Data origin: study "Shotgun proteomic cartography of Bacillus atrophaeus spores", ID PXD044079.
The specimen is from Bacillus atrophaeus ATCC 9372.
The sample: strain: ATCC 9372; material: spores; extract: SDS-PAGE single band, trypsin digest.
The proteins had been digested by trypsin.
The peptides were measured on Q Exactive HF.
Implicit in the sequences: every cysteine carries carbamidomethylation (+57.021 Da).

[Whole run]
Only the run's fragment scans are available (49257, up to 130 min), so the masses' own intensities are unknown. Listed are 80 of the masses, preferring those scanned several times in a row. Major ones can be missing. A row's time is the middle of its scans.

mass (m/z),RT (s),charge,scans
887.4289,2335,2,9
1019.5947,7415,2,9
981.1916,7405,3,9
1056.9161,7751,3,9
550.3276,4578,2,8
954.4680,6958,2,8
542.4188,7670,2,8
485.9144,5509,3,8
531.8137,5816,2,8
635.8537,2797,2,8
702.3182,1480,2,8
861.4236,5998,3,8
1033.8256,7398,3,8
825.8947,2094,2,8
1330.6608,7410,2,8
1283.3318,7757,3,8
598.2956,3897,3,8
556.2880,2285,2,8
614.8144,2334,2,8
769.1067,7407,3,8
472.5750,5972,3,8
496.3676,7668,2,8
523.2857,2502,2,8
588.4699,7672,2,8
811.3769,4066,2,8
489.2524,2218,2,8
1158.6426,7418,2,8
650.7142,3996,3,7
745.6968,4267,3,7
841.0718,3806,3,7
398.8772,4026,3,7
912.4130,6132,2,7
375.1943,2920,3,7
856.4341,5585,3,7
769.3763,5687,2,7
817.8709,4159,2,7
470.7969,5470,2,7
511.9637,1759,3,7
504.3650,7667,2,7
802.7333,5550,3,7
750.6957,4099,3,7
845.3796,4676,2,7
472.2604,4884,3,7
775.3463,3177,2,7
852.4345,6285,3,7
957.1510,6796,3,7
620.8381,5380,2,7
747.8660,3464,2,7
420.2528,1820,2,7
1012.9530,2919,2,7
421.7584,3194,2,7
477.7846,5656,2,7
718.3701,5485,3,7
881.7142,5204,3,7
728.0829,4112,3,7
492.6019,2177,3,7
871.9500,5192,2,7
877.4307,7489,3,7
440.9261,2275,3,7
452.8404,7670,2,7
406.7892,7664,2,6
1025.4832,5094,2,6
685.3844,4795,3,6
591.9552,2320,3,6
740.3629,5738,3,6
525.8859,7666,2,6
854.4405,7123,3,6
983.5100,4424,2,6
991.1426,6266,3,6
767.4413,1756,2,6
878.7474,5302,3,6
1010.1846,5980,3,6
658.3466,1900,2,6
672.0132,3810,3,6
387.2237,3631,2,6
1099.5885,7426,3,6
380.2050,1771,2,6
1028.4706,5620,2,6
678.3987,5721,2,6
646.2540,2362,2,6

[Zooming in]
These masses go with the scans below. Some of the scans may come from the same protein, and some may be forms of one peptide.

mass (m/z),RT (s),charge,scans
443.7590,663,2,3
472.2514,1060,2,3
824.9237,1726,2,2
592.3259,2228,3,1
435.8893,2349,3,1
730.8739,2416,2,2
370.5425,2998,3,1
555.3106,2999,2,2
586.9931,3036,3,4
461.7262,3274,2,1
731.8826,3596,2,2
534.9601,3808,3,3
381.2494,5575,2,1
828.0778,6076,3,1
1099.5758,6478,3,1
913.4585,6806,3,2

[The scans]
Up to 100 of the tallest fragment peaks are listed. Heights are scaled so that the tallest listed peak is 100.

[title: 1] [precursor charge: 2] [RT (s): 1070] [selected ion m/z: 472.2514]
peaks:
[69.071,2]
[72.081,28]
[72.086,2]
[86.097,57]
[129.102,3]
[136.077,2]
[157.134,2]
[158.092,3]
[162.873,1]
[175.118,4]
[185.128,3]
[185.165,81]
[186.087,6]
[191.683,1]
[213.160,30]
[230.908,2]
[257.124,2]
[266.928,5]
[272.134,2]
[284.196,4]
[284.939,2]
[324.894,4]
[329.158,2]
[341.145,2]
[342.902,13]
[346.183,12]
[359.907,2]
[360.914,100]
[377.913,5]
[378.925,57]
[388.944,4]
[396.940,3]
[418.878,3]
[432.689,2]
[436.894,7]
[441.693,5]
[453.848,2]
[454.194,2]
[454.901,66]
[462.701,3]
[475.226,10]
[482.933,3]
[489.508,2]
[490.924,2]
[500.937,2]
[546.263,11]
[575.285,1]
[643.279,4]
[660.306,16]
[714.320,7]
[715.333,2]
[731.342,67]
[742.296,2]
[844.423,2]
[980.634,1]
Matches: {"VIANAEGNR": "99%"}
Source protein: Chaperone protein DnaK (dnaK, A0ABN3ZBE7)
Ions assigned:
- 72.081: V immonium
- 86.097: L/I immonium
- 157.134: int. IA-CO
- 158.092: y1-NH3
- 175.118: y1
- 185.128: int. IA
- 185.165: a2
- 186.087: int. AN
- 213.160: b2
- 257.124: int. ANA
- 272.134: y2-NH3
- 284.196: b3
- 329.158: y3-NH3
- 346.183: y3
- 475.226: y4
- 546.263: y5
- 643.279: y6-NH3
- 660.306: y6
- 714.320: y7-NH3
- 731.342: y7
- 844.423: y8

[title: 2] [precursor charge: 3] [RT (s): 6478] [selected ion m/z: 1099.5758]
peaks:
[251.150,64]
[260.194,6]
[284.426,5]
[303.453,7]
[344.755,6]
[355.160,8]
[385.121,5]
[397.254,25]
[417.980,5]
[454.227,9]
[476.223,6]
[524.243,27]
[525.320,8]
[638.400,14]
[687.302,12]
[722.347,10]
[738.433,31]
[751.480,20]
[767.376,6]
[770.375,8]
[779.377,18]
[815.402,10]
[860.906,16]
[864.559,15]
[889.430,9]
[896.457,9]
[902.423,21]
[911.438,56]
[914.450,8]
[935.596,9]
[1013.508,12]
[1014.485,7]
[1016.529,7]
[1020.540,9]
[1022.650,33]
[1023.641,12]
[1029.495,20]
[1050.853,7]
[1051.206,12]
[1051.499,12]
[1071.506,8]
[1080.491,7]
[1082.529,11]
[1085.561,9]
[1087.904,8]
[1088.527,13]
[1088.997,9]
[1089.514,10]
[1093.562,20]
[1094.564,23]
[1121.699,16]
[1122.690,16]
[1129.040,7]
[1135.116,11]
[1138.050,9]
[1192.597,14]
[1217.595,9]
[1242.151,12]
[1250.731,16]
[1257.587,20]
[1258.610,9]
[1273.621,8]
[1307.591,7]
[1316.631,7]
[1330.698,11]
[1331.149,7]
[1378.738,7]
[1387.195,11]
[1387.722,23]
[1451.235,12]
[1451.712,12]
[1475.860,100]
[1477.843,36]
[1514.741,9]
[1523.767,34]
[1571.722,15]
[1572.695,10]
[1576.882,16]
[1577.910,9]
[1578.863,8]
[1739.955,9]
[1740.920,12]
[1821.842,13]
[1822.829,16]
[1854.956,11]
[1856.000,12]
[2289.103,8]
Matches: {"HIGTDYKVDVEGKDYTPQEVSAIILQHLK": "99%"}
Source protein: Chaperone protein DnaK (dnaK, A0ABN3ZBE7)
Ions assigned:
- 251.150: b2
- 260.194: y2
- 355.160: int. PQE
- 397.254: y3
- 454.227: int. PQEV
- 524.243: b5
- 525.320: y4
- 638.400: y5
- 687.302: b6
- 738.433: y13++
- 751.480: y6
- 770.375: b14-H2O++
- 779.377: b14++
- 815.402: b7
- 860.906: b15++
- 864.559: y7
- 896.457: b8-H2O
- 902.423: b16-H2O++
- 911.438: b16++
- 935.596: y8
- 1020.540: y18++
- 1022.650: y9
- 1029.495: b9
- 1088.527: b19++
- 1093.562: precursor-H2O+++
- 1121.699: y10
- 1129.040: b20-H2O++
- 1138.050: b20++
- 1250.731: y11
- 1257.587: b11
- 1273.621: b23++
- 1378.738: y24-NH3++
- 1475.860: y13
- 1523.767: y27++
- 1576.882: y14
- 1739.955: y15
- 1821.842: b16

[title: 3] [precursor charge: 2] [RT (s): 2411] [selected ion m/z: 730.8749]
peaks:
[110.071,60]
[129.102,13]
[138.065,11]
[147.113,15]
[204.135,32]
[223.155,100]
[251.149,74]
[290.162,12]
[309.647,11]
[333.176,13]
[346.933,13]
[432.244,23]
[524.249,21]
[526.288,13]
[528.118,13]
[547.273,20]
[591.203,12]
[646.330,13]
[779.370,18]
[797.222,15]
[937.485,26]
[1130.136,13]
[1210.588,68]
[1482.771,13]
Matches: {"HIGTDYKVDVEGK": "99%"}
Source protein: Chaperone protein DnaK (dnaK, A0ABN3ZBE7)
Ions assigned:
- 110.071: H immonium
- 129.102: y1-H2O
- 147.113: y1
- 204.135: y2
- 223.155: a2
- 251.149: b2
- 290.162: b3-H2O
- 333.176: y3
- 432.244: y4
- 524.249: b5
- 547.273: y5
- 646.330: y6
- 937.485: y8
- 1210.588: y11

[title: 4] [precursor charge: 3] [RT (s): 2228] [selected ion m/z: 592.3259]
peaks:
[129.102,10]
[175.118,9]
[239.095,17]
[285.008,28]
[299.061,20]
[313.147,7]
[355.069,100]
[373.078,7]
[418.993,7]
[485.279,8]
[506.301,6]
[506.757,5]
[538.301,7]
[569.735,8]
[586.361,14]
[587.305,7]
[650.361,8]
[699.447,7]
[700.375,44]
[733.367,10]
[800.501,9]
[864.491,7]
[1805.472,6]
Matches: {"RQSITNPNTIM(ox)SIKR": "90%"}
Source protein: Chaperone protein DnaK (dnaK, A0ABN3ZBE7)
Ions assigned:
- 175.118: y1
- 313.147: int. TNP
- 485.279: b4
- 506.301: y9-CH4SO++
- 506.757: b9++
- 538.301: y9++
- 586.361: y5-CH4SO
- 650.361: y5
- 699.447: y6-CH4SO
- 700.375: b6
- 864.491: y7

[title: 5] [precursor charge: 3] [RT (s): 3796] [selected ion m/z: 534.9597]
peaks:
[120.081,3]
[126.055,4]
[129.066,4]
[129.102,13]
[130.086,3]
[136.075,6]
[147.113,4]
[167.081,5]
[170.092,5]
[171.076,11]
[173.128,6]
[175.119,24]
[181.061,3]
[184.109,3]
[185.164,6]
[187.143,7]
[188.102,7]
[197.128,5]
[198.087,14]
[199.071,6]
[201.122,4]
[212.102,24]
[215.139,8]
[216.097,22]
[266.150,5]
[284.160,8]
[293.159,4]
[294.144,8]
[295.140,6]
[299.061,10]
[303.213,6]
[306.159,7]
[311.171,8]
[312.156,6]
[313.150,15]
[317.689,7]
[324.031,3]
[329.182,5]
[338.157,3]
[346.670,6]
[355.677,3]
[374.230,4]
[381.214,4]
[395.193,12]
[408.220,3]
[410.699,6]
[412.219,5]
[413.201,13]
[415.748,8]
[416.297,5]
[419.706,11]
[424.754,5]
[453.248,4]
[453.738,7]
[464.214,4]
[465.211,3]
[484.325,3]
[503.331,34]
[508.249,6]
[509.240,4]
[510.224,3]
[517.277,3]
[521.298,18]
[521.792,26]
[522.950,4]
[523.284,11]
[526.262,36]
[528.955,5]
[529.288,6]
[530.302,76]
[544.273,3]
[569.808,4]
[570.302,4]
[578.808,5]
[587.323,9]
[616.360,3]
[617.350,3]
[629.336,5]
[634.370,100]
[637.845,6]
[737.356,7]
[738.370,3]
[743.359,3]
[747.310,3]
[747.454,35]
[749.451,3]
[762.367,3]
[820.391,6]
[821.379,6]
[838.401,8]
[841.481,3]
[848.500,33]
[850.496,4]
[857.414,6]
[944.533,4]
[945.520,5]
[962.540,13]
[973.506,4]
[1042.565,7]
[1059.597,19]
Matches: {"QSITNPNTIMSIKR": "99%"}
Source protein: Chaperone protein DnaK (dnaK, A0ABN3ZBE7)
Ions assigned:
- 173.128: int. SI-CO
- 175.119: y1
- 184.109: int. NP-CO
- 187.143: int. IT-CO
- 188.102: a2
- 197.128: int. IT-H2O
- 198.087: b2-H2O
- 199.071: b2-NH3
- 201.122: int. SI
- 212.102: int. NP
- 215.139: int. IT
- 216.097: b2
- 295.140: int. TNP-H2O
- 303.213: y2
- 311.171: b3-H2O
- 312.156: b3-NH3
- 313.150: int. TNP
- 317.689: y5++
- 329.182: b3
- 374.230: y6++
- 412.219: b4-H2O
- 413.201: b4-NH3
- 415.748: y7-H2O++
- 416.297: y3
- 424.754: y7++
- 503.331: y4
- 521.298: y9-H2O++
- 521.792: y9-NH3++
- 526.262: b5-H2O
- 528.955: precursor-H2O+++
- 529.288: precursor-NH3+++
- 530.302: y9++
- 544.273: b5
- 578.808: y10-NH3++
- 587.323: y10++
- 616.360: y5-H2O
- 629.336: y11-NH3++
- 634.370: y5
- 637.845: y11++
- 737.356: b7-H2O
- 747.454: y6
- 838.401: b8-H2O
- 848.500: y7
- 944.533: y8-H2O
- 945.520: y8-NH3
- 962.540: y8
- 1042.565: y9-NH3
- 1059.597: y9

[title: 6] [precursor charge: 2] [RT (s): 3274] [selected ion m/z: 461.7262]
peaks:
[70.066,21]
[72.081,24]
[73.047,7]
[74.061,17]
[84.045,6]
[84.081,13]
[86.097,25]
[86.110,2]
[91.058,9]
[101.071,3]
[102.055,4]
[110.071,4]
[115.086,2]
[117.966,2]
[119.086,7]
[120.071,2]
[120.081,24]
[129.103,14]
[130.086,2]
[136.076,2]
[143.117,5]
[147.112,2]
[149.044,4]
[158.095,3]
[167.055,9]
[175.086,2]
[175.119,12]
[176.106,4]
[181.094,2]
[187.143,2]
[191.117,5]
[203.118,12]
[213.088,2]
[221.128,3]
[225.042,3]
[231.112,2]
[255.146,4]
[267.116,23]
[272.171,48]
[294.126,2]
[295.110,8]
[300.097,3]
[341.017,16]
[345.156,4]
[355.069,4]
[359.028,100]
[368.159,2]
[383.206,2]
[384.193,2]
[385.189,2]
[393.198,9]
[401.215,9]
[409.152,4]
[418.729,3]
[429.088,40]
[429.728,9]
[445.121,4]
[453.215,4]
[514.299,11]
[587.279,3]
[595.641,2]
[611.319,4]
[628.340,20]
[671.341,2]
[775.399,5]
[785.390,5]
Matches: {"M(ox)FNIEPR": "99%"}
Source protein: Phosphate acetyltransferase (eutD, A0ABM5M2B2)
Ions assigned:
- 70.066: P immonium
- 84.045: E-H2O immonium
- 86.097: L/I immonium
- 102.055: E immonium
- 120.081: F immonium
- 158.095: y1-NH3
- 175.119: y1
- 231.112: b2-CH4SO
- 255.146: y2-NH3
- 267.116: a2
- 272.171: y2
- 295.110: b2
- 345.156: b3-CH4SO
- 383.206: y3-H2O
- 384.193: y3-NH3
- 401.215: y3
- 409.152: b3
- 429.728: precursor-CH4SO++
- 453.215: precursor-NH3++
- 514.299: y4
- 587.279: b5-CH4SO
- 611.319: y5-NH3
- 628.340: y5
- 775.399: y6

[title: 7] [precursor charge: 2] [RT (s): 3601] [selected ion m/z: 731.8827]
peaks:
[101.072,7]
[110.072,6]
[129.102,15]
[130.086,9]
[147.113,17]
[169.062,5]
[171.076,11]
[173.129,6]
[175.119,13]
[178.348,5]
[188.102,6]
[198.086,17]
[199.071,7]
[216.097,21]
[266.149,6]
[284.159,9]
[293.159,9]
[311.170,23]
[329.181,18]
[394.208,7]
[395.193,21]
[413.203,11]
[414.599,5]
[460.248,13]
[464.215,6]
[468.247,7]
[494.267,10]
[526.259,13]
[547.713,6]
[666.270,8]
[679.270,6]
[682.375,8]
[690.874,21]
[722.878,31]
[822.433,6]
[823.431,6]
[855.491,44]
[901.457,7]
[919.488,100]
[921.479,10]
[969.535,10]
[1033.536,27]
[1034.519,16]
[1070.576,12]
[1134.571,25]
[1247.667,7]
Compared with scan 5, the neutral mass is about 140.11 Da lighter. The peaks in common include that scan's b2 and b3. Shifted by that mass, divided by the ion's charge: scan 5's y5 to 494.267 (y4 here), y8 to 822.433 (y7 here), y9 to 919.488 (y8 here), y9++ to 460.248 (y8++ here).
Matches: {"QSITNPNTIM(ox)SIK": "99%"}
Source protein: Chaperone protein DnaK (dnaK, A0ABN3ZBE7)
Ions assigned:
- 101.072: a1
- 129.102: y1-H2O
- 130.086: y1-NH3
- 147.113: y1
- 188.102: a2
- 198.086: b2-H2O
- 199.071: b2-NH3
- 216.097: b2
- 311.170: b3-H2O
- 329.181: b3
- 413.203: b4-NH3
- 460.248: y8++
- 494.267: y4
- 526.259: b5-H2O
- 722.878: precursor-H2O++
- 822.433: y7
- 823.431: y7 isotope
- 855.491: y8-CH4SO
- 919.488: y8
- 969.535: y9-CH4SO
- 1033.536: y9
- 1070.576: y10-CH4SO
- 1134.571: y10
- 1247.667: y11

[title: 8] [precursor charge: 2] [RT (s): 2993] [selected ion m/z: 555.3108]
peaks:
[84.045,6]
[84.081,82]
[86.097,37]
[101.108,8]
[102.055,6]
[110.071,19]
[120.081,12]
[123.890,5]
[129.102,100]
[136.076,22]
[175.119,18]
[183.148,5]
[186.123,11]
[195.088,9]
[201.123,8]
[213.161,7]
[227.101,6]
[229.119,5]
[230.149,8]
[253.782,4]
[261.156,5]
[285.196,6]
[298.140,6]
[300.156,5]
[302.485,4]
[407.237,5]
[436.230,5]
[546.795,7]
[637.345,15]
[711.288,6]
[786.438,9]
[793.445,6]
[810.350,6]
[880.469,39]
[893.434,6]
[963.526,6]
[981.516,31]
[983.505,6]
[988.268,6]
Matches: {"KTSGVFIMAR": "99%"}
Source protein: Phosphate acetyltransferase (eutD, A0ABM5M2B2)
Ions assigned:
- 84.081: K-NH3 immonium
- 86.097: L/I immonium
- 101.108: a1
- 120.081: F immonium
- 175.119: y1
- 230.149: b2
- 300.156: b3-NH3
- 546.795: precursor-NH3++
- 637.345: y5
- 793.445: y7
- 880.469: y8
- 981.516: y9

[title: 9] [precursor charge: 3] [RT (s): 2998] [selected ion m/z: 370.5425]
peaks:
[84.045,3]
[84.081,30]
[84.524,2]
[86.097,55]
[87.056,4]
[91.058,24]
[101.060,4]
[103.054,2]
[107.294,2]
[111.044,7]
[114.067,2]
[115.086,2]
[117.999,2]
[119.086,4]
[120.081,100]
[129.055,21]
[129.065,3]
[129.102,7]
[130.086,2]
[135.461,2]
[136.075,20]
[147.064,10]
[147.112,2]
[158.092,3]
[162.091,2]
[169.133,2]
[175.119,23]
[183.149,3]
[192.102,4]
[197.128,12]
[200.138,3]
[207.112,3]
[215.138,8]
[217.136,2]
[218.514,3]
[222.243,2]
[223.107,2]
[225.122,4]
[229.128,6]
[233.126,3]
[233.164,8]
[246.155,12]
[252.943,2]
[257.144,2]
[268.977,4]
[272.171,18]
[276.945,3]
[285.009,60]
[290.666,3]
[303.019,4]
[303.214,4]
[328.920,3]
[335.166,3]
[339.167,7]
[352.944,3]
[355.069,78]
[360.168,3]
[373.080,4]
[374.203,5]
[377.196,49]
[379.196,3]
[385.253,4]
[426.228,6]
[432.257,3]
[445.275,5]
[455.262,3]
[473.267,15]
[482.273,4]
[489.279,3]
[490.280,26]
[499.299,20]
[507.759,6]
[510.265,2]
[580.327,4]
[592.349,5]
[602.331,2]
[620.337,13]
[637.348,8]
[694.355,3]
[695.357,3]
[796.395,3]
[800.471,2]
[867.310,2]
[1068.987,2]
Matches: {"KTSGVFIMAR": "99%"}
Source protein: Phosphate acetyltransferase (eutD, A0ABM5M2B2)
Ions assigned:
- 84.081: K-NH3 immonium
- 86.097: L/I immonium
- 120.081: F immonium
- 158.092: y1-NH3
- 175.119: y1
- 229.128: y2-NH3
- 246.155: y2
- 360.168: y3-NH3
- 374.203: b4
- 377.196: y3
- 445.275: a5
- 455.262: b5-H2O
- 473.267: b5
- 490.280: y4
- 602.331: b6-H2O
- 620.337: b6
- 637.348: y5

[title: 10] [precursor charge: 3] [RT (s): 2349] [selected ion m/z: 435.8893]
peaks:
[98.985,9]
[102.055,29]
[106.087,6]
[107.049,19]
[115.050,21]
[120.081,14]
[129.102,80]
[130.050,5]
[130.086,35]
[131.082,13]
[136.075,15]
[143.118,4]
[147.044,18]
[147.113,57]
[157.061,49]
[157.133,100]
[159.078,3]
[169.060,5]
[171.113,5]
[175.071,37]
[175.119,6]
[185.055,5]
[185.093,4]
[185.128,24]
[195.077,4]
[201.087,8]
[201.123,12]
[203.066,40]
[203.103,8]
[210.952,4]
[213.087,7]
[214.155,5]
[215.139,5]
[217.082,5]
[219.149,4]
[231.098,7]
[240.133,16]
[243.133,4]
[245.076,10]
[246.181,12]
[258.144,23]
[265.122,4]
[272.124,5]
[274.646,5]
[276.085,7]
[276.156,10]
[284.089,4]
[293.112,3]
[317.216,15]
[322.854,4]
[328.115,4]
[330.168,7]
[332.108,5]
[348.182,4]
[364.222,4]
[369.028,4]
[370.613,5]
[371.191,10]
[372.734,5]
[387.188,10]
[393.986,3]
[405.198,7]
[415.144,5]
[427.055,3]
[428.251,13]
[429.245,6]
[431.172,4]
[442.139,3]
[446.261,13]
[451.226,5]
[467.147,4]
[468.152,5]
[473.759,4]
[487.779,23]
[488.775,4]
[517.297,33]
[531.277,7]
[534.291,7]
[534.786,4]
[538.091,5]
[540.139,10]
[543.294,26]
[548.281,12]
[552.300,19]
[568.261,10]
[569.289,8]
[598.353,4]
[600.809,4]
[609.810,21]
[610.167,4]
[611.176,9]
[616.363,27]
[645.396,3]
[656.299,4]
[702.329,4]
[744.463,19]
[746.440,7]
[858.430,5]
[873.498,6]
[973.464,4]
Matches: {"SDETEKVAEAVK": "99%"}
Source protein: Phosphate acetyltransferase (eutD, A0ABM5M2B2)
Ions assigned:
- 102.055: E immonium
- 129.102: y1-H2O
- 130.086: y1-NH3
- 147.113: y1
- 175.071: a2
- 185.055: b2-H2O
- 203.066: b2
- 246.181: y2
- 272.124: int. AEA
- 317.216: y3
- 332.108: b3
- 364.222: y7-NH3++
- 371.191: int. VAEA
- 372.734: y7++
- 415.144: b4-H2O
- 428.251: y4-H2O
- 446.261: y4
- 487.779: y9++
- 517.297: y5
- 543.294: y10-H2O++
- 552.300: y10++
- 598.353: y6-H2O
- 600.809: y11-H2O++
- 609.810: y11++
- 616.363: y6
- 744.463: y7
- 873.498: y8

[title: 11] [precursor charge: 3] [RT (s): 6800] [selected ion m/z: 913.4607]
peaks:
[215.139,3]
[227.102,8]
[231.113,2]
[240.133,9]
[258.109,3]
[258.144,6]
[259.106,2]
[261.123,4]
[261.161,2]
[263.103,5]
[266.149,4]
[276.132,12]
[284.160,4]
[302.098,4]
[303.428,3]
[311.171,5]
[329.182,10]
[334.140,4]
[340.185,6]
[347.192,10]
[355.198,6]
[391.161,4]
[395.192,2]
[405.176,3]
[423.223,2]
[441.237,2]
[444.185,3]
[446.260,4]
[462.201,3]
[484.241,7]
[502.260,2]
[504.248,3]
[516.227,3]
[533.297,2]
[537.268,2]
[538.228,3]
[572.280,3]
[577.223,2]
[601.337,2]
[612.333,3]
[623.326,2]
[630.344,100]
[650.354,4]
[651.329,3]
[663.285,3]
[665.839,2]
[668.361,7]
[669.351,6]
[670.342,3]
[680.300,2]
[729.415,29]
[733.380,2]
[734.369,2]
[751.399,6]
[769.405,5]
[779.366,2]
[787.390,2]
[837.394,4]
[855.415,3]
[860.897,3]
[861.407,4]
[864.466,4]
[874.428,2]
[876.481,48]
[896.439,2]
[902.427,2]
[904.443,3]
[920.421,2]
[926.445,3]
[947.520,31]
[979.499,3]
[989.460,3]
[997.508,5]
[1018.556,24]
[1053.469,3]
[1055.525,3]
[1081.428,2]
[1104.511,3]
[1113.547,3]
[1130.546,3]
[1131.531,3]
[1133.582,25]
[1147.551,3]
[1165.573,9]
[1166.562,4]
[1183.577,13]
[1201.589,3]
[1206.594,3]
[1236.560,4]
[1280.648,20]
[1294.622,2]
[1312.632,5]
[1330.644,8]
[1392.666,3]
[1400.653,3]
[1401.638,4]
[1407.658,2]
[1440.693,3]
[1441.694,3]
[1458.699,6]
Matches: {"EKAPELTLDGEFQFDAAFVPSVAEK": "99%"}
Source protein: Phosphate acetyltransferase (eutD, A0ABM5M2B2)
Ions assigned:
- 215.139: int. LT
- 227.102: int. PE
- 240.133: b2-H2O
- 258.109: int. DAA
- 258.144: b2
- 263.103: int. FD
- 266.149: int. VPS-H2O
- 276.132: int. FQ
- 284.160: int. VPS
- 302.098: int. DGE
- 311.171: b3-H2O
- 329.182: b3
- 334.140: int. GEF
- 340.185: int. PEL
- 347.192: y3
- 355.198: int. PSVA
- 391.161: int. QFD
- 405.176: int. EFQ
- 441.237: int. PELT
- 446.260: y4
- 462.201: int. GEFQ
- 484.241: int. PSVAE
- 533.297: y5
- 537.268: b5-H2O
- 538.228: int. FQFD
- 612.333: y6-H2O
- 630.344: y6
- 650.354: b6-H2O
- 651.329: b6-NH3
- 668.361: b6
- 729.415: y7
- 751.399: b7-H2O
- 769.405: b7
- 860.897: b15++
- 876.481: y8
- 920.421: y17-NH3++
- 947.520: y9
- 979.499: b9-H2O
- 997.508: b9
- 1018.556: y10
- 1133.582: y11
- 1165.573: b11-H2O
- 1166.562: b11-NH3
- 1183.577: b11
- 1280.648: y12
- 1312.632: b12-H2O
- 1330.644: b12
- 1440.693: b13-H2O
- 1441.694: b13-NH3
- 1458.699: b13

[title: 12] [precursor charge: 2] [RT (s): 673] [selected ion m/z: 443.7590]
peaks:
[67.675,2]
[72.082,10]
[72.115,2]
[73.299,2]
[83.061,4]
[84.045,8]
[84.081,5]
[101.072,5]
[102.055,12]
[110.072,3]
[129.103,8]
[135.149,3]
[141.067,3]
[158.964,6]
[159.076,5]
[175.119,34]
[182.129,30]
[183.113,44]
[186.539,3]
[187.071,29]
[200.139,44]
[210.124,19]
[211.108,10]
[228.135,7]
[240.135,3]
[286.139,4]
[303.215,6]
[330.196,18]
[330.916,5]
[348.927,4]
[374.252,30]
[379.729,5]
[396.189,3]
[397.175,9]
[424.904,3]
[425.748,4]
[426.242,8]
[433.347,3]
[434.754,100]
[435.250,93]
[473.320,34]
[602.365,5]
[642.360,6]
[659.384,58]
Matches: {"QVGEVAKR": "99%"}
Source protein: Chaperone protein DnaK (dnaK, A0ABN3ZBE7)
Ions assigned:
- 72.082: V immonium
- 84.045: E-H2O immonium
- 84.081: K-NH3 immonium
- 101.072: a1
- 102.055: E immonium
- 159.076: int. GE-CO
- 175.119: y1
- 187.071: int. GE
- 200.139: a2
- 210.124: b2-H2O
- 211.108: b2-NH3
- 228.135: b2
- 286.139: int. VGE
- 303.215: y2
- 330.196: y6++
- 374.252: y3
- 379.729: y7++
- 396.189: b4-H2O
- 397.175: b4-NH3
- 434.754: precursor-H2O++
- 435.250: precursor-NH3++
- 473.320: y4
- 602.365: y5
- 642.360: y6-NH3
- 659.384: y6

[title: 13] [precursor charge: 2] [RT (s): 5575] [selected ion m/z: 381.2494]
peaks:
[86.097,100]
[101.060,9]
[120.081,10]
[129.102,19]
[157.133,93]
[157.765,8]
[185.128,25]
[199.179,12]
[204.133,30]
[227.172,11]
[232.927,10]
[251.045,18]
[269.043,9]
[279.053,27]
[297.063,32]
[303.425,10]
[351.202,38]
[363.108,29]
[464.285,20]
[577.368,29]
Matches: {"ALLLFGK": "99%"}
Source protein: Phosphatidylglycerol lysyltransferase (mprF, A0ABN3Z7J1)
Ions assigned:
- 86.097: L/I immonium
- 120.081: F immonium
- 129.102: y1-H2O
- 157.133: a2
- 185.128: b2
- 199.179: int. LL-CO
- 204.133: y2
- 227.172: int. LL
- 351.202: y3
- 464.285: y4
- 577.368: y5

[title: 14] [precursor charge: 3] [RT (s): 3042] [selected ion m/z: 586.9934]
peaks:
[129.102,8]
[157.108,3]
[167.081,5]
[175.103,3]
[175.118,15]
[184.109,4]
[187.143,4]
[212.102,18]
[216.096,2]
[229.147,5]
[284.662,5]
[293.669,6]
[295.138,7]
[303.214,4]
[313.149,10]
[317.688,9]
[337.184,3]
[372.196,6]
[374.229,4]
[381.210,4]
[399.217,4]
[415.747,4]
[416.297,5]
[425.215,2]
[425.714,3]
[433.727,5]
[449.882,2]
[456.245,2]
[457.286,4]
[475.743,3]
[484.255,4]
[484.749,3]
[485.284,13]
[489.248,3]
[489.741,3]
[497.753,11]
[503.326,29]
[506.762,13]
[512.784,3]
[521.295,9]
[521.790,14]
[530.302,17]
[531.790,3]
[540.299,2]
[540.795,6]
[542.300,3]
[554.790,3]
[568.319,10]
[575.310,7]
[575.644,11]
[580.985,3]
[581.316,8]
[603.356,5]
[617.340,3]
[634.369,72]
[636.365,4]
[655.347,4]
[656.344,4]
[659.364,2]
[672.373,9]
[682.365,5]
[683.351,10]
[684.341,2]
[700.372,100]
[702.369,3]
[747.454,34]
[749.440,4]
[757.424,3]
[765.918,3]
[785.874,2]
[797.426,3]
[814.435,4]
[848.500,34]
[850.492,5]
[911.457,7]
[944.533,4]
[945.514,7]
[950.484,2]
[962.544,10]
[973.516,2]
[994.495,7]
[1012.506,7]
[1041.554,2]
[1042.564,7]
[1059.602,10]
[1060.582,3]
Against scan 4, the neutral mass is about 16.00 Da lighter. Shared peaks include scan 4's b4, b6, b9++ and y1. Shifted by that mass, divided by the ion's charge: that scan's y5 to 634.369, y7 to 848.500, y9++ to 530.302.
Matches: {"RQSITNPNTIMSIKR": "99%"}
Source protein: Chaperone protein DnaK (dnaK, A0ABN3ZBE7)
Ions assigned:
- 157.108: y1-H2O
- 175.118: y1
- 184.109: int. NP-CO
- 212.102: int. NP
- 216.096: int. QS
- 284.662: b5-H2O++
- 293.669: b5++
- 295.138: int. TNP-H2O
- 303.214: y2
- 313.149: int. TNP
- 317.688: y5++
- 372.196: b3
- 374.229: y6++
- 399.217: b7++
- 415.747: y7-H2O++
- 416.297: y3
- 456.245: b8++
- 457.286: a4
- 485.284: b4
- 497.753: b9-H2O++
- 503.326: y4
- 506.762: b9++
- 521.295: y9-H2O++
- 521.790: y9-NH3++
- 530.302: y9++
- 554.790: b10-NH3++
- 568.319: b5-H2O
- 580.985: precursor-H2O+++
- 581.316: precursor-NH3+++
- 617.340: y5-NH3
- 634.369: y5
- 672.373: a6
- 682.365: b6-H2O
- 683.351: b6-NH3
- 700.372: b6
- 747.454: y6
- 797.426: b7
- 848.500: y7
- 911.457: b8
- 944.533: y8-H2O
- 945.514: y8-NH3
- 962.544: y8
- 994.495: b9-H2O
- 1012.506: b9
- 1042.564: y9-NH3
- 1059.602: y9

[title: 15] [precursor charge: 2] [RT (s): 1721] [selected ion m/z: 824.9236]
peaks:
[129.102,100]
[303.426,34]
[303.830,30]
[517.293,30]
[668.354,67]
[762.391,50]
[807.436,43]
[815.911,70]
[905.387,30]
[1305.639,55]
Matches: {"GSAKSDETEKVAEAVK": "60%"}
Source protein: Phosphate acetyltransferase (eutD, A0ABM5M2B2), if the peptide is right
Ions assigned:
- 129.102: y1-H2O
- 517.293: y5
- 815.911: precursor-H2O++
- 905.387: b9
- 1305.639: y12

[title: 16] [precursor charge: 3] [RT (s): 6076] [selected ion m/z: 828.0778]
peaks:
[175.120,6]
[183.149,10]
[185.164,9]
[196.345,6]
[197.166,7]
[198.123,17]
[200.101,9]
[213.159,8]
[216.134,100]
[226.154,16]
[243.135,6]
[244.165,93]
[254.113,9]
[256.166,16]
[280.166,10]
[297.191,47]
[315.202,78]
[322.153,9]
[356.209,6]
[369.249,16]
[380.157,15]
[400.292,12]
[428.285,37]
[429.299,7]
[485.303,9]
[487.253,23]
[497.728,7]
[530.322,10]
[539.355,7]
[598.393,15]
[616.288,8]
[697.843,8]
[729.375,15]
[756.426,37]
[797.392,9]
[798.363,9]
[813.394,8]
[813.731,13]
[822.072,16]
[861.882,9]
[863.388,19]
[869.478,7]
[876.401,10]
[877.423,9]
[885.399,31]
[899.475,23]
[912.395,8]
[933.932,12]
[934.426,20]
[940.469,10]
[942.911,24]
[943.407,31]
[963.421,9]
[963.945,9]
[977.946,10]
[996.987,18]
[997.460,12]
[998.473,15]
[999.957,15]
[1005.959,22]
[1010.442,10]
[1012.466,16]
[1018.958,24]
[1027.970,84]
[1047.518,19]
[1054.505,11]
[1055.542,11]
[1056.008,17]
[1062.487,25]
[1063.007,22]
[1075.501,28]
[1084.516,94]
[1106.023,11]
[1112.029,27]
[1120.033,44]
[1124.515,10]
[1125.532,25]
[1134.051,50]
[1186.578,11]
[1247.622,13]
Matches: {"SKVIGIDLGTTNSCVAVLEGGEPK with a calcium ion in place of two protons (+37.947 Da) (unlocalised)": "40%"}
Source protein: Chaperone protein DnaK (dnaK, A0ABN3ZBE7), if the peptide is right
Ions assigned:
- 185.164: int. VI-CO
- 198.123: b2-H2O
- 213.159: int. VI
- 216.134: b2
- 226.154: y2-H2O
- 243.135: int. LE
- 244.165: y2
- 297.191: b3-H2O
- 315.202: b3
- 400.292: a4
- 428.285: b4
- 485.303: b5
- 487.253: y5
- 598.393: b6
- 616.288: y6
- 729.375: y7
- 822.072: precursor-H2O+++
- 877.423: b17++
- 899.475: y9
- 933.932: y18-H2O++
- 934.426: y18-H2O++ isotope
- 942.911: y18++
- 943.407: y18++ isotope
- 998.473: b19++
- 1018.958: y20-H2O++
- 1027.970: y20++
- 1075.501: y21-H2O++
- 1084.516: y21++
- 1120.033: b22++
- 1125.532: y22-NH3++
- 1134.051: y22++

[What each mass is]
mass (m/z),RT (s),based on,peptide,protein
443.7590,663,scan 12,QVGEVAKR,dnaK
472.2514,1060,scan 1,VIANAEGNR,dnaK
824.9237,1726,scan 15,GSAKSDETEKVAEAVK (uncertain),"eutD, if the peptide is right"
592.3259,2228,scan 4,RQSITNPNTIM(ox)SIKR,dnaK
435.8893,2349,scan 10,SDETEKVAEAVK,eutD
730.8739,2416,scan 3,HIGTDYKVDVEGK,dnaK
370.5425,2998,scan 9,KTSGVFIMAR,eutD
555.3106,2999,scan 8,KTSGVFIMAR,eutD
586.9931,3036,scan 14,RQSITNPNTIMSIKR,dnaK
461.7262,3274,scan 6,M(ox)FNIEPR,eutD
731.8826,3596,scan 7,QSITNPNTIM(ox)SIK,dnaK
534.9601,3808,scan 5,QSITNPNTIMSIKR,dnaK
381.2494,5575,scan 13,ALLLFGK,mprF
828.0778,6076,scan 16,SKVIGIDLGTTNSCVAVLEGGEPK with a calcium ion in place of two protons (+37.947 Da); the site is not settled (only a guess),"dnaK, if the peptide is right"
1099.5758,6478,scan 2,HIGTDYKVDVEGKDYTPQEVSAIILQHLK,dnaK
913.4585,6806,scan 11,EKAPELTLDGEFQFDAAFVPSVAEK,eutD

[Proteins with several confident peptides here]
- Scans 1, 2, 3, 4, 5, 7, 12 and 14: 7 peptides of Chaperone protein DnaK (dnaK, A0ABN3ZBE7). These scans cover residues 26-34 and 48-98 of its 613 residues. Scan 16 may belong here too.
- Scans 6, 8, 9, 10 and 11: 4 peptides of Phosphate acetyltransferase (eutD, A0ABM5M2B2). These scans cover residues 148-157, 191-197, 211-222 and 226-250 of its 323 residues. Scan 15 may belong here too.